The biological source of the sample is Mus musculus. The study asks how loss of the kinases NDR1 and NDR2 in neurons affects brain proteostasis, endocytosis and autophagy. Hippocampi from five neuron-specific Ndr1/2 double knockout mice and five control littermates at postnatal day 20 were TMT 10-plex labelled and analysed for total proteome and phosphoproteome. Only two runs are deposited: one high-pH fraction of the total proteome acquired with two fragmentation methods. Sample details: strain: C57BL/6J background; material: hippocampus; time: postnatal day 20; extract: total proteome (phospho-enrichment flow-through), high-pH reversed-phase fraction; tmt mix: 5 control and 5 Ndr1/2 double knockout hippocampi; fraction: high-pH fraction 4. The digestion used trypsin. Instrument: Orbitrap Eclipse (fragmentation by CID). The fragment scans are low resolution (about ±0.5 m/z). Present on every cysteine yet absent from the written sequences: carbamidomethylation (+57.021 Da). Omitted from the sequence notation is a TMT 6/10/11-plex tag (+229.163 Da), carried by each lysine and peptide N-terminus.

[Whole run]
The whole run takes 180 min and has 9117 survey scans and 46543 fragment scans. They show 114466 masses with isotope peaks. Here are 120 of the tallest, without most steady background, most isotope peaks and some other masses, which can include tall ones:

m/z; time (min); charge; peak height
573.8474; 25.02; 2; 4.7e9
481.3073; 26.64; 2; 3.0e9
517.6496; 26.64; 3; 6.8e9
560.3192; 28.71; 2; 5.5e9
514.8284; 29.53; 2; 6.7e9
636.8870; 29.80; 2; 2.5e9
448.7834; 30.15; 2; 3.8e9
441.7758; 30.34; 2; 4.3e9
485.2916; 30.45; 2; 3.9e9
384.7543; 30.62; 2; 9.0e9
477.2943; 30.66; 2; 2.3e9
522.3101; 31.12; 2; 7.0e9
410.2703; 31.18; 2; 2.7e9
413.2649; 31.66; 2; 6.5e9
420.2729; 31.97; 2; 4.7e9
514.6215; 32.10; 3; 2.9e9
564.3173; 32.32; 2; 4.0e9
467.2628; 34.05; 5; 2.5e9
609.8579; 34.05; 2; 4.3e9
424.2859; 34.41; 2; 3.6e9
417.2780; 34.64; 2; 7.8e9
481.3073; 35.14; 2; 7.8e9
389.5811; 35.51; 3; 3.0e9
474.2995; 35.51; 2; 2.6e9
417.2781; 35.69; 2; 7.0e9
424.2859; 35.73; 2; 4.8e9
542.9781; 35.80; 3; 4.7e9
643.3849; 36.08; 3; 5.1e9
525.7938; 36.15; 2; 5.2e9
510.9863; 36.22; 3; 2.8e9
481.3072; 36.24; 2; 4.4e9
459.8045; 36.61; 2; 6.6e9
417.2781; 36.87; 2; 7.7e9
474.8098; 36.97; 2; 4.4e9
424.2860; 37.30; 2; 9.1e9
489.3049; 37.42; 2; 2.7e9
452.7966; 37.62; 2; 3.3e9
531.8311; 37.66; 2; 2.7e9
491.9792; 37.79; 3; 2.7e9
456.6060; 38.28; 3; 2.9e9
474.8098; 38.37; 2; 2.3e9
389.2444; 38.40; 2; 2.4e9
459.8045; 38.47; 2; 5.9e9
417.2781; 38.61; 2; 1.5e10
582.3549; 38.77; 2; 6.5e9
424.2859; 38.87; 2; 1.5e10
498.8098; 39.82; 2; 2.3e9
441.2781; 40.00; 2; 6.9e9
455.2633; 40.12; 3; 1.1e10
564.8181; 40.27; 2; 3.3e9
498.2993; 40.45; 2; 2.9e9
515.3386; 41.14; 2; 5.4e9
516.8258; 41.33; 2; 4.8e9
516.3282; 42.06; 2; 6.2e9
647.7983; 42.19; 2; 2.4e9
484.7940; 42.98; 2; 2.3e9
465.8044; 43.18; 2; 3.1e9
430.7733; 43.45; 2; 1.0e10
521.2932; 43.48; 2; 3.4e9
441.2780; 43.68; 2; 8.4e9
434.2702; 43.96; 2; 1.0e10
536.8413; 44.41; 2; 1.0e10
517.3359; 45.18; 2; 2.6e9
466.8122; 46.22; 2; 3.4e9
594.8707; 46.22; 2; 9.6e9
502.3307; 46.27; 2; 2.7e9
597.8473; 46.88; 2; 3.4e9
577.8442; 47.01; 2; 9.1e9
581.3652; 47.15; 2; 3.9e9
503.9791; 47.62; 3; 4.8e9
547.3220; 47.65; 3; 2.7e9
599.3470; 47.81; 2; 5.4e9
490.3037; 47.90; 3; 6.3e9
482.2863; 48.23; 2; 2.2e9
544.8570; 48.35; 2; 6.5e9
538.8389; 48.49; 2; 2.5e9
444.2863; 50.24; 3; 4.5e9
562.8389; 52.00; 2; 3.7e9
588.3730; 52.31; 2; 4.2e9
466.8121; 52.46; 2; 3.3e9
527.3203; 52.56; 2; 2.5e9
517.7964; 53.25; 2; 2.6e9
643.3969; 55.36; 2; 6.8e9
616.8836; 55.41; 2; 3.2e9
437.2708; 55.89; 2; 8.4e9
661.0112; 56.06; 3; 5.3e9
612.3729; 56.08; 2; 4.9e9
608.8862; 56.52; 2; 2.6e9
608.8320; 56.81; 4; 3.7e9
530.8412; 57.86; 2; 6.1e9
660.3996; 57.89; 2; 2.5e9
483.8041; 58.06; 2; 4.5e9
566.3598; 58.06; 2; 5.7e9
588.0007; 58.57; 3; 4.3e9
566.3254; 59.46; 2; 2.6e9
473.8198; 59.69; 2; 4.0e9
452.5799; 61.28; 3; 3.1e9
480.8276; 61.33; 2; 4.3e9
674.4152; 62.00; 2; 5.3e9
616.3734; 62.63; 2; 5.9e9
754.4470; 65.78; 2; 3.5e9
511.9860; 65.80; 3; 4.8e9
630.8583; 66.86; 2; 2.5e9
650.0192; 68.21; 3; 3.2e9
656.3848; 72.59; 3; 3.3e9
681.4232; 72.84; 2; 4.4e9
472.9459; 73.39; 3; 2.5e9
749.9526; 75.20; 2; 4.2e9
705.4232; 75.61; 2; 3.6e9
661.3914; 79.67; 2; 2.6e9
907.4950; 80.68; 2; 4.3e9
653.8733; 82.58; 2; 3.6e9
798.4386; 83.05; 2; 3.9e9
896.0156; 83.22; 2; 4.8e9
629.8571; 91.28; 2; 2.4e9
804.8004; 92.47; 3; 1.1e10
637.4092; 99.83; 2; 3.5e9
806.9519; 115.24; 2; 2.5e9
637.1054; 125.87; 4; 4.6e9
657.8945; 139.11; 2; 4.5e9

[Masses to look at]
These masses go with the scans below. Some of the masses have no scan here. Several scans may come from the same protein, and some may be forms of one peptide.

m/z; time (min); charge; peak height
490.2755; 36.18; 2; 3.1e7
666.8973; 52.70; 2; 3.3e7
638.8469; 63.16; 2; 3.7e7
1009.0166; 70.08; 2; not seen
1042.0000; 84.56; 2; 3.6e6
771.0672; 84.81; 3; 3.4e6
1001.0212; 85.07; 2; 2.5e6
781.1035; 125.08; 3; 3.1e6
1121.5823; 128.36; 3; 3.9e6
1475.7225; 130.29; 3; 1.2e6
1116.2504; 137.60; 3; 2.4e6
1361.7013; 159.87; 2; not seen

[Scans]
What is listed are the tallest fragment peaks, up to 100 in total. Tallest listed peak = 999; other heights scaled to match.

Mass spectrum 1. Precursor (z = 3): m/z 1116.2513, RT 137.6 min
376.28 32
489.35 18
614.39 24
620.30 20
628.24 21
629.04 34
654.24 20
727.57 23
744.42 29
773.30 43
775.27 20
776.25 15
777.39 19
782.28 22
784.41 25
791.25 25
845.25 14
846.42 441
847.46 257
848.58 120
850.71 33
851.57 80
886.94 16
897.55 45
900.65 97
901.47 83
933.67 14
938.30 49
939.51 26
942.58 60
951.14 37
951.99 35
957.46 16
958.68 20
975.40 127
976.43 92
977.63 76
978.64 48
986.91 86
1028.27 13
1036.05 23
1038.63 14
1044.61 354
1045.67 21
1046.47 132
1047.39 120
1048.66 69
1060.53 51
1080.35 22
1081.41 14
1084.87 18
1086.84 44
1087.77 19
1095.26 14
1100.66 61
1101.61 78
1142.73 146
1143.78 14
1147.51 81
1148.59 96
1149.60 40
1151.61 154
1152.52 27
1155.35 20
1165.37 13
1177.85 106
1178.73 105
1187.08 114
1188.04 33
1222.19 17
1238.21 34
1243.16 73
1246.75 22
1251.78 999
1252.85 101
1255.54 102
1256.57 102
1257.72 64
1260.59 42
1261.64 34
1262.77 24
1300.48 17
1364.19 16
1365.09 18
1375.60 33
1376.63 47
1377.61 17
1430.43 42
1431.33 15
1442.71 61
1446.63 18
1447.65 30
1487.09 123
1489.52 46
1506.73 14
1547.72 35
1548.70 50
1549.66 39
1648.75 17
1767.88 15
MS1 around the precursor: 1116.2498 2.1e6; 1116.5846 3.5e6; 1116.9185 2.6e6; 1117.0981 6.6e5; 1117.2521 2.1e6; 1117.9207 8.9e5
Candidates, best first:
1. GETHQGVGLFPSNFVTADLTAEPEMIK: 99%
Source protein: Signal transducing adapter molecule 1 (Stam, P70297)
Fragment annotation:
m/z 376.28: y1+
m/z 628.24: b10++
m/z 654.24: b4+
m/z 782.28: b5+
m/z 846.42: y5+
m/z 847.46: y5+ 13C
m/z 897.55: y14++
m/z 900.65: b15++
m/z 938.30: b7+
m/z 951.14: b16++
m/z 975.40: y6+
m/z 976.43: y6+ 13C
m/z 986.91: b17++
m/z 1046.47: y7+
m/z 1100.66: b19++
m/z 1147.51: y8+
m/z 1177.85: b21-H2O++ or b21-NH3++
m/z 1187.08: b21++
m/z 1255.54: b10+
m/z 1256.57: b10+ 13C
m/z 1260.59: y9+
m/z 1261.64: y9+ 13C
m/z 1375.60: y10+
m/z 1547.72: y12+

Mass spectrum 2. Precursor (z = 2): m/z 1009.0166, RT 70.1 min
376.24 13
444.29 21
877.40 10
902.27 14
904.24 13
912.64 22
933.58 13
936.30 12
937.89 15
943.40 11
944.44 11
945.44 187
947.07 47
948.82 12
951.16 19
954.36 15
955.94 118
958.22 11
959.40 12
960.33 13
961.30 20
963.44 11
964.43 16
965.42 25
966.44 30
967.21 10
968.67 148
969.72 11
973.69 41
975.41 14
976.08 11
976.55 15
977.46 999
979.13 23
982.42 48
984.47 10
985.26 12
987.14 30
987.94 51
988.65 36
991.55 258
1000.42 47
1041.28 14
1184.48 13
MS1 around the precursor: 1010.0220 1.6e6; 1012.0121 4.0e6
Candidates, best first:
1. VDENM(ox)AASTYSLNK: 90%
Source protein: Protein TANC2 (Tanc2, A2A690)
Fragment annotation:
m/z 444.29: b2+

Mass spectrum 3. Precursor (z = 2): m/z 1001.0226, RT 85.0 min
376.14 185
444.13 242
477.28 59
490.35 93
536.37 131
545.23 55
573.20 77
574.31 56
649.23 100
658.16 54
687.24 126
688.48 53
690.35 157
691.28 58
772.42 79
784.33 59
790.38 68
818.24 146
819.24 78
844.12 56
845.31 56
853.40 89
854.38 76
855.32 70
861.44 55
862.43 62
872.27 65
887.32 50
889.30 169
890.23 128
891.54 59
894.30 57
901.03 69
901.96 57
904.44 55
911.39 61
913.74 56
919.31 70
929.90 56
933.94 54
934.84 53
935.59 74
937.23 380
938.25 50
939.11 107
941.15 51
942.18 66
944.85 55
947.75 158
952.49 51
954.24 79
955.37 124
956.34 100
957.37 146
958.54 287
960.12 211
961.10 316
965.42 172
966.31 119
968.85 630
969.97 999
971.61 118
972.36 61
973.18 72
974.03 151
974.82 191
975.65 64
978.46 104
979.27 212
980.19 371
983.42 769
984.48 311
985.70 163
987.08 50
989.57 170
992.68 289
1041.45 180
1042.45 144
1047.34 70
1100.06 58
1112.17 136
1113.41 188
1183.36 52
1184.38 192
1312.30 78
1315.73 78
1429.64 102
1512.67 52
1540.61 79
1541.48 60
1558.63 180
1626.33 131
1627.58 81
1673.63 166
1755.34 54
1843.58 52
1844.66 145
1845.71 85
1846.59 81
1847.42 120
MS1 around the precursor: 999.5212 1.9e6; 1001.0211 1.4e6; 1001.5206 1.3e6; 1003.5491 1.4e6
Candidates, best first:
1. VDENMAASTYSLNK: 99%
Source protein: Protein TANC2 (Tanc2, A2A690)
Fragment annotation:
m/z 376.14: y1+
m/z 444.13: b2+
m/z 490.35: y2+
m/z 545.23: a3+
m/z 573.20: b3+
m/z 687.24: b4+
m/z 690.35: y4+
m/z 691.28: y4+ 13C
m/z 790.38: a5+
m/z 818.24: b5+
m/z 819.24: b5+ 13C
m/z 853.40: y5+
m/z 861.44: a6+
m/z 872.27: b6-NH3+
m/z 889.30: b6+
m/z 1041.45: y7+
m/z 1042.45: y7+ 13C
m/z 1047.34: b8+
m/z 1540.61: y12-NH3+
m/z 1541.48: y12-NH3+ 13C

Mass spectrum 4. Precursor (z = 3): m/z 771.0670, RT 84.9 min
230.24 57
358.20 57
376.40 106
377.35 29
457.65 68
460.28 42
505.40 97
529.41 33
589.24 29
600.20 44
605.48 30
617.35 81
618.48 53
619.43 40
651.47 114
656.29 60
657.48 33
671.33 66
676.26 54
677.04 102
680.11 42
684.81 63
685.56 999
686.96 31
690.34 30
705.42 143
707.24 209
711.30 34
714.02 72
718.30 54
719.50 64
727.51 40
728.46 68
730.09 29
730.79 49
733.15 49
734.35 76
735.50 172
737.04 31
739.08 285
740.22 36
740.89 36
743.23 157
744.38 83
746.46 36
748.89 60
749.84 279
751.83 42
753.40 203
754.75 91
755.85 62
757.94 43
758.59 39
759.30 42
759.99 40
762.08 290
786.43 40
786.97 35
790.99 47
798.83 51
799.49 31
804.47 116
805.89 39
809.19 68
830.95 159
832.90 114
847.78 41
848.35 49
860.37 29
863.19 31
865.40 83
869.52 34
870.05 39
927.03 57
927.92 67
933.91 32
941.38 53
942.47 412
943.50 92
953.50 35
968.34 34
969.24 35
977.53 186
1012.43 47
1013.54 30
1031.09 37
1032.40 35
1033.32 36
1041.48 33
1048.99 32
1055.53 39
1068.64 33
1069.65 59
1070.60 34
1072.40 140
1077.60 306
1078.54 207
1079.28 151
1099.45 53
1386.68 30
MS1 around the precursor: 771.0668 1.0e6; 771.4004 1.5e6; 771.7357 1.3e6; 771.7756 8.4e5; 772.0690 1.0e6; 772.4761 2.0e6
Candidates, best first: unassigned

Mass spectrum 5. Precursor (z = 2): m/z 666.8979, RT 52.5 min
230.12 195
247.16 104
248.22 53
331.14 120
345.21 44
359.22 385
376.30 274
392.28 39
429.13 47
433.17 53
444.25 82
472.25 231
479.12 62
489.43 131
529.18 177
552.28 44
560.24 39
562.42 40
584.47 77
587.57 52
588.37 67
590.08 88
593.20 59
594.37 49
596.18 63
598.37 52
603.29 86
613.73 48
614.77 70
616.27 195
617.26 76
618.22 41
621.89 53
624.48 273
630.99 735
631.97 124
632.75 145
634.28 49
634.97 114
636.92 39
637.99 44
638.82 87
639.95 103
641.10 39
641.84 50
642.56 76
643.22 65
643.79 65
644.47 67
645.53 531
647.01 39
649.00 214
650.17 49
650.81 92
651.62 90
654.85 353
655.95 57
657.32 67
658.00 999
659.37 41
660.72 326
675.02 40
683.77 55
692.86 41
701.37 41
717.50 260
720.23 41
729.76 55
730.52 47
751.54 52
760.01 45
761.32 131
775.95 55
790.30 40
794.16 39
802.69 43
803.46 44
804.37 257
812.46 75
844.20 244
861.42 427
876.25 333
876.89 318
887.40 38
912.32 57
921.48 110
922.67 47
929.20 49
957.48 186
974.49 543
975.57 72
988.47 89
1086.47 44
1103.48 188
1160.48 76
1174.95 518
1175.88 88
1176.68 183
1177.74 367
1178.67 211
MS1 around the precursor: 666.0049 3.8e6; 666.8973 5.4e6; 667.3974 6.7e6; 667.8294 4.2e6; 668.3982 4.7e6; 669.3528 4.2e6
Candidates, best first:
1. ELGSGGNLK: 99%
Source protein: Protein TANC2 (Tanc2, A2A690)
Fragment annotation:
m/z 331.14: a1+
m/z 359.22: b1+
m/z 376.30: y1+
m/z 444.25: a2+
m/z 472.25: b2+
m/z 489.43: y2+
m/z 529.18: b3+
m/z 598.37: b4-H2O+
m/z 603.29: y3+
m/z 616.27: b4+
m/z 617.26: b4+ 13C
m/z 658.00: prec-H2O++
m/z 717.50: y5+
m/z 804.37: y6+
m/z 861.42: y7+
m/z 957.48: b8+
m/z 974.49: y8+
m/z 975.57: y8+ 13C

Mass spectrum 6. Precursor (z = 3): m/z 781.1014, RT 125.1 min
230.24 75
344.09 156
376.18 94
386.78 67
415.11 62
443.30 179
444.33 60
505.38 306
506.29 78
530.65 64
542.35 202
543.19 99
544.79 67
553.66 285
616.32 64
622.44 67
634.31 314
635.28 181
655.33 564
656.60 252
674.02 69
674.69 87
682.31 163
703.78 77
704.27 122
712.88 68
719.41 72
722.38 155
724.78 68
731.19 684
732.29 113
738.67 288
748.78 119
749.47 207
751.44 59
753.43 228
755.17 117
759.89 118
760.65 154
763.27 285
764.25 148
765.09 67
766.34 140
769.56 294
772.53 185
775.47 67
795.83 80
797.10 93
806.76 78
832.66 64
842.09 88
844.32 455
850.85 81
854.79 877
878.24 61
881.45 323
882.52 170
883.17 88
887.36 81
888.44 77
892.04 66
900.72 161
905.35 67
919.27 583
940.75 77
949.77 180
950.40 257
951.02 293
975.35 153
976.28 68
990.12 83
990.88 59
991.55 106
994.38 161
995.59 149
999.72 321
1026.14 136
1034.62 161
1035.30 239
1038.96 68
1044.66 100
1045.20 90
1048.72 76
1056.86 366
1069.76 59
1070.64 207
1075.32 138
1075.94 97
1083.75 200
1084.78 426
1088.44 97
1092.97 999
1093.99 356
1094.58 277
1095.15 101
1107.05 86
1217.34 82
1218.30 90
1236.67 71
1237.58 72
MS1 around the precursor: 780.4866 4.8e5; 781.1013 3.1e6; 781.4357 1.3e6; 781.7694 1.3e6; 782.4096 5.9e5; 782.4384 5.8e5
Candidates, best first:
1. NVVLPELIELSRDESGSVR: 99%
Source protein: Serine/threonine-protein phosphatase 4 regulatory subunit 4 (Ppp4r4, Q8C0Y0)
Fragment annotation:
m/z 344.09: b1+ or y3-NH3+
m/z 443.30: b2+
m/z 444.33: b2+ 13C
m/z 505.38: y5+
m/z 506.29: y5+ 13C
m/z 542.35: b3+
m/z 553.66: y10++
m/z 616.32: y6-H2O+
m/z 634.31: y6+
m/z 655.33: b4+
m/z 674.69: y12++
m/z 731.19: y13++
m/z 749.47: y7+
m/z 795.83: y14++
m/z 797.10: b12++
m/z 844.32: y15++
m/z 854.79: b13++
m/z 881.45: b6+
m/z 882.52: b6+ 13C
m/z 887.36: y8-H2O+
m/z 900.72: y16++
m/z 905.35: y8+
m/z 919.27: b14++
m/z 950.40: y17++
m/z 999.72: y18++
m/z 1034.62: b17++
m/z 1075.32: b18-H2O++
m/z 1236.67: b9+

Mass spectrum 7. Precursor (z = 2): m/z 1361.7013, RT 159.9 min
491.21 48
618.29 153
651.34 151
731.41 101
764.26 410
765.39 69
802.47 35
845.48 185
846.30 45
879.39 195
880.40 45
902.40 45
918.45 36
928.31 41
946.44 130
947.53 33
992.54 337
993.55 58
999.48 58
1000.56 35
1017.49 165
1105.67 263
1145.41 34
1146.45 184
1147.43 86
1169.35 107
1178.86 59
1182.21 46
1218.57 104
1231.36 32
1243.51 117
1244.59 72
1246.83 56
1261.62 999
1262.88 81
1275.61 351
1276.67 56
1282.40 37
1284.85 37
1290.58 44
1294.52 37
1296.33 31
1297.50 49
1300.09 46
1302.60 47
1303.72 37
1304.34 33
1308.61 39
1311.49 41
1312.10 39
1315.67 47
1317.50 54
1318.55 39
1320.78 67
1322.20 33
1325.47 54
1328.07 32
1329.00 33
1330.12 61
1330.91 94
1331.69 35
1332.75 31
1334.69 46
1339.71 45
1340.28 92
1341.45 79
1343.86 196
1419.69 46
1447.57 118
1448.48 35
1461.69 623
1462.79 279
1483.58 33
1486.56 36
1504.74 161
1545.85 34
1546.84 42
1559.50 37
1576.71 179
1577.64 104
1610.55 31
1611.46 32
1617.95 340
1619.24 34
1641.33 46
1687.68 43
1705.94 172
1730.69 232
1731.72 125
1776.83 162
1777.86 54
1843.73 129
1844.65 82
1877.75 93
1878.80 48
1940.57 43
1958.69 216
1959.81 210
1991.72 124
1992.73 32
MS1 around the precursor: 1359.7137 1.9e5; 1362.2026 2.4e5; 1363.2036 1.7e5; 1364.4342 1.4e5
Candidates, best first:
1. ATSELNTAEDWGLILDICDK: 99%
Source protein: Signal transducing adapter molecule 1 (Stam, P70297)
Fragment annotation:
m/z 491.21: y2+
m/z 618.29: b4+
m/z 651.34: y3+
m/z 731.41: b5+
m/z 764.26: y4+
m/z 765.39: y4+ 13C
m/z 845.48: b6+
m/z 846.30: b6+ 13C
m/z 879.39: y5+
m/z 880.40: y5+ 13C
m/z 918.45: a7+
m/z 928.31: b7-H2O+
m/z 946.44: b7+
m/z 947.53: b7+ 13C
m/z 992.54: y6+
m/z 993.55: y6+ 13C
m/z 999.48: b8-H2O+
m/z 1017.49: b8+
m/z 1105.67: y7+
m/z 1146.45: b9+
m/z 1147.43: b9+ 13C
m/z 1218.57: y8+
m/z 1243.51: b10-H2O+
m/z 1261.62: b10+
m/z 1275.61: y9+
m/z 1276.67: y9+ 13C
m/z 1419.69: a11+
m/z 1447.57: b11+
m/z 1448.48: b11+ 13C
m/z 1461.69: y10+
m/z 1462.79: y10+ 13C
m/z 1486.56: b12-H2O+
m/z 1504.74: b12+
m/z 1576.71: y11+
m/z 1577.64: y11+ 13C
m/z 1617.95: b13+
m/z 1687.68: y12-H2O+
m/z 1705.94: y12+
m/z 1730.69: b14+
m/z 1731.72: b14+ 13C
m/z 1776.83: y13+
m/z 1777.86: y13+ 13C
m/z 1843.73: b15+
m/z 1844.65: b15+ 13C
m/z 1877.75: y14+
m/z 1878.80: y14+ 13C
m/z 1991.72: y15+
m/z 1992.73: y15+ 13C

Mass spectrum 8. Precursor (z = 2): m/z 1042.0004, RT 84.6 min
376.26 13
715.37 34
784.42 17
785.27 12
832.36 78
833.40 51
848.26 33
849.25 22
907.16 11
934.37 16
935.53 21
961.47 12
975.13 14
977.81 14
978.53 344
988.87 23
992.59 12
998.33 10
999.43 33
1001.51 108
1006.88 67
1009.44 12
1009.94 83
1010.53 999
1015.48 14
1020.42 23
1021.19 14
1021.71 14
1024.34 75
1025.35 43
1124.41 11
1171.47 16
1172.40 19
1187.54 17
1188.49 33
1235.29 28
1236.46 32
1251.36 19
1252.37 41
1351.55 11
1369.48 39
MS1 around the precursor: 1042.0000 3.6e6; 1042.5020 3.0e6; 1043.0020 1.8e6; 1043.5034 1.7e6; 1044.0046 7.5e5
Candidates, best first:
1. LMNEDPM(ox)YSM(ox)YAK: 40%
2. LM(ox)NEDPM(ox)YSMYAK: 10%
3. LM(ox)NEDPMYSM(ox)YAK: 5%
4. anything else: 45%
Source protein: Signal transducing adapter molecule 1 (Stam, P70297), if the peptide is right
Fragment annotation, assuming the first:
m/z 832.36: b5+
m/z 833.40: b5+ 13C

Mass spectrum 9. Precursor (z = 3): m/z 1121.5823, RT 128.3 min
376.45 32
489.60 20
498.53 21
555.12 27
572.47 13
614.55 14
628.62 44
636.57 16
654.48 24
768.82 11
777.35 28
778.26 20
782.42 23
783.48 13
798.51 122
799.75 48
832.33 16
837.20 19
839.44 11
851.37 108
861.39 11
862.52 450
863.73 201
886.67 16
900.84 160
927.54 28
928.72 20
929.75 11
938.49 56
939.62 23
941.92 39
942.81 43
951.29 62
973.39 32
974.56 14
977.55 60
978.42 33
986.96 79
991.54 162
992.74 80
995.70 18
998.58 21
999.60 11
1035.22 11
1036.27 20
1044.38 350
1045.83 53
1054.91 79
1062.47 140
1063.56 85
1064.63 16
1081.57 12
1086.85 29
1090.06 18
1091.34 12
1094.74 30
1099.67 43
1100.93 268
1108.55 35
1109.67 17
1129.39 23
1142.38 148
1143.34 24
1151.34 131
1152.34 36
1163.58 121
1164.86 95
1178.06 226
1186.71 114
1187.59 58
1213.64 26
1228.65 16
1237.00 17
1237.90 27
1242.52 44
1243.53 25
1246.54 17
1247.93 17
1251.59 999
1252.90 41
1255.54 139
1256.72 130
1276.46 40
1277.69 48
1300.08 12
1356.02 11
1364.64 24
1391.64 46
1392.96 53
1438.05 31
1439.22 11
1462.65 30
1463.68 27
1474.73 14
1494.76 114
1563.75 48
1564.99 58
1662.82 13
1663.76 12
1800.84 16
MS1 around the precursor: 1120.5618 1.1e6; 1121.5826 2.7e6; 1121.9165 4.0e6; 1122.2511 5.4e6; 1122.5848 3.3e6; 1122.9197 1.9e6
Relative to scan 1, this peptide measures about 15.99 Da heavier. Recurring here: that scan's b4+, b7+, b10+, b15++, b16++, b19++ and b21++. Moved by the same mass: scan 1's y5+ to 862.52, y6+ to 991.54, y7+ to 1062.47, y8+ to 1163.58, y10+ to 1391.64.
Candidates, best first:
1. GETHQGVGLFPSNFVTADLTAEPEM(ox)IK: 99%
Source protein: Signal transducing adapter molecule 1 (Stam, P70297)
Fragment annotation:
m/z 654.48: b4+
m/z 777.35: b13++
m/z 851.37: b14++
m/z 862.52: y5+
m/z 900.84: b15++
m/z 938.49: b7+
m/z 939.62: b7+ 13C
m/z 951.29: b16++
m/z 973.39: y6-H2O+
m/z 974.56: y6-H2O+ 13C
m/z 991.54: y6+
m/z 992.74: y6+ 13C
m/z 1044.38: b18++
m/z 1062.47: y7+
m/z 1063.56: y7+ 13C
m/z 1100.93: b19++
m/z 1108.55: b9+
m/z 1109.67: b9+ 13C
m/z 1151.34: b20++
m/z 1163.58: y8+
m/z 1178.06: b21-NH3++ or b21-H2O++
m/z 1186.71: b21++
m/z 1251.59: b22++
m/z 1255.54: b10+
m/z 1256.72: b10+ 13C
m/z 1391.64: y10+
m/z 1462.65: y11+
m/z 1463.68: y11+ 13C
m/z 1563.75: y12+

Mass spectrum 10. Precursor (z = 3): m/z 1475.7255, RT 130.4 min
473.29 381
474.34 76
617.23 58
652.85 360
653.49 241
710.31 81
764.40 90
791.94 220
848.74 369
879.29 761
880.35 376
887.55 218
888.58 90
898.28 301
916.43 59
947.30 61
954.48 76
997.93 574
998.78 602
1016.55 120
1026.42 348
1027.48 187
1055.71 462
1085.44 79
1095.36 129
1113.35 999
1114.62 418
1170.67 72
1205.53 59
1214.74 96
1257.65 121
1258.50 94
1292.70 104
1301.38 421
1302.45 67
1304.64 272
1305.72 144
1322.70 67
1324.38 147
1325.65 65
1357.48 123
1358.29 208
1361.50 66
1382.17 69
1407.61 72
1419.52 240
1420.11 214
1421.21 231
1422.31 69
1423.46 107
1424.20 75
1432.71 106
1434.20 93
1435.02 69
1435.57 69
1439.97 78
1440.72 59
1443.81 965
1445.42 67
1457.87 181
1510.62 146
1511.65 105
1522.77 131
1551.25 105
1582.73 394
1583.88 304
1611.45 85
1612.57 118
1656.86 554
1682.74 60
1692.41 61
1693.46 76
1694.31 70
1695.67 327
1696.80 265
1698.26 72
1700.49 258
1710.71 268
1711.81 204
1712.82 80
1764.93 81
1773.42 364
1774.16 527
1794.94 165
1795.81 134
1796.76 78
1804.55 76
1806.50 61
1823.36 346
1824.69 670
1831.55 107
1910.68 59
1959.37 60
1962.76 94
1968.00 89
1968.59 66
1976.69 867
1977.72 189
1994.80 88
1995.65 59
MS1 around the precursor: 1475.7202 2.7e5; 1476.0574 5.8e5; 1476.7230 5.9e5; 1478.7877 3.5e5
Candidates, best first:
1. INCFDFSPN(deam)GETVISSSDDDSIVLYDCQEGKPK: 50%
2. INCFDFSPNGETVISSSDDDSIVLYDCQEGKPK picked at isotope +1: 35%
Source protein: WD repeat-containing protein 82 (Wdr82, Q8BFQ4)
Fragment annotation, assuming the first:
m/z 473.29: y2+
m/z 474.34: y2+ 13C
m/z 617.23: b3+
m/z 652.85: y7++
m/z 710.31: y8++
m/z 764.40: b4+
m/z 791.94: y9++
m/z 879.29: b5+
m/z 880.35: b5+ 13C
m/z 887.55: y4+
m/z 888.58: y4+ 13C
m/z 954.48: y12++
m/z 997.93: y13++
m/z 1016.55: y5+
m/z 1026.42: b6+
m/z 1027.48: b6+ 13C
m/z 1055.71: y14++
m/z 1085.44: a7+
m/z 1095.36: b7-H2O+
m/z 1113.35: b7+
m/z 1170.67: y16++
m/z 1257.65: y18++
m/z 1301.38: y19++
m/z 1304.64: y7+
m/z 1305.72: y7+ 13C
m/z 1325.65: b9+
m/z 1357.48: y20++
m/z 1361.50: y32+++
m/z 1407.61: y21++
m/z 1419.52: y8+
m/z 1457.87: y22++
m/z 1551.25: y24++
m/z 1582.73: y9+
m/z 1583.88: y9+ 13C
m/z 1612.57: b12+
m/z 1656.86: y26++
m/z 1695.67: y10+
m/z 1696.80: y10+ 13C
m/z 1700.49: y27++
m/z 1764.93: y28-H2O++
m/z 1774.16: y28++
m/z 1794.94: y11+
m/z 1795.81: y11+ 13C
m/z 1824.69: b14+
m/z 1831.55: y29++
m/z 1968.00: b31-H2O++
m/z 1976.69: b31++

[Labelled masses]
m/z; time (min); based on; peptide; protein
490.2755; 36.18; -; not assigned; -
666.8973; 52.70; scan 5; ELGSGGNLK; Tanc2
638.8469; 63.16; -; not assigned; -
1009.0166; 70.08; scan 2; VDENM(ox)AASTYSLNK; Tanc2
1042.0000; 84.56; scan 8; LMNEDPM(ox)YSM(ox)YAK (only a guess); Stam, if the peptide is right
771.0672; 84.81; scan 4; not assigned; -
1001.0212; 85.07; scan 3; VDENMAASTYSLNK; Tanc2
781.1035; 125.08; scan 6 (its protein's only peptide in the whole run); NVVLPELIELSRDESGSVR; Ppp4r4 (rests on one peptide)
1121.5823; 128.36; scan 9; GETHQGVGLFPSNFVTADLTAEPEM(ox)IK; Stam
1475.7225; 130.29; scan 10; INCFDFSPN(deam)GETVISSSDDDSIVLYDCQEGKPK (uncertain); Wdr82
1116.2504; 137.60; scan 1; GETHQGVGLFPSNFVTADLTAEPEMIK; Stam
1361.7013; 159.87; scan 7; ATSELNTAEDWGLILDICDK; Stam

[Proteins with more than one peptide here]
- Scans 1, 7 and 9: 2 peptides of Signal transducing adapter molecule 1 (Stam, P70297). These scans cover residues 16-35 and 250-276 of its 548 residues. Scan 8 may belong here too.
- Scans 2, 3 and 5: 2 peptides of Protein TANC2 (Tanc2, A2A690). These scans cover residues 204-212 and 228-241 of its 1994 residues.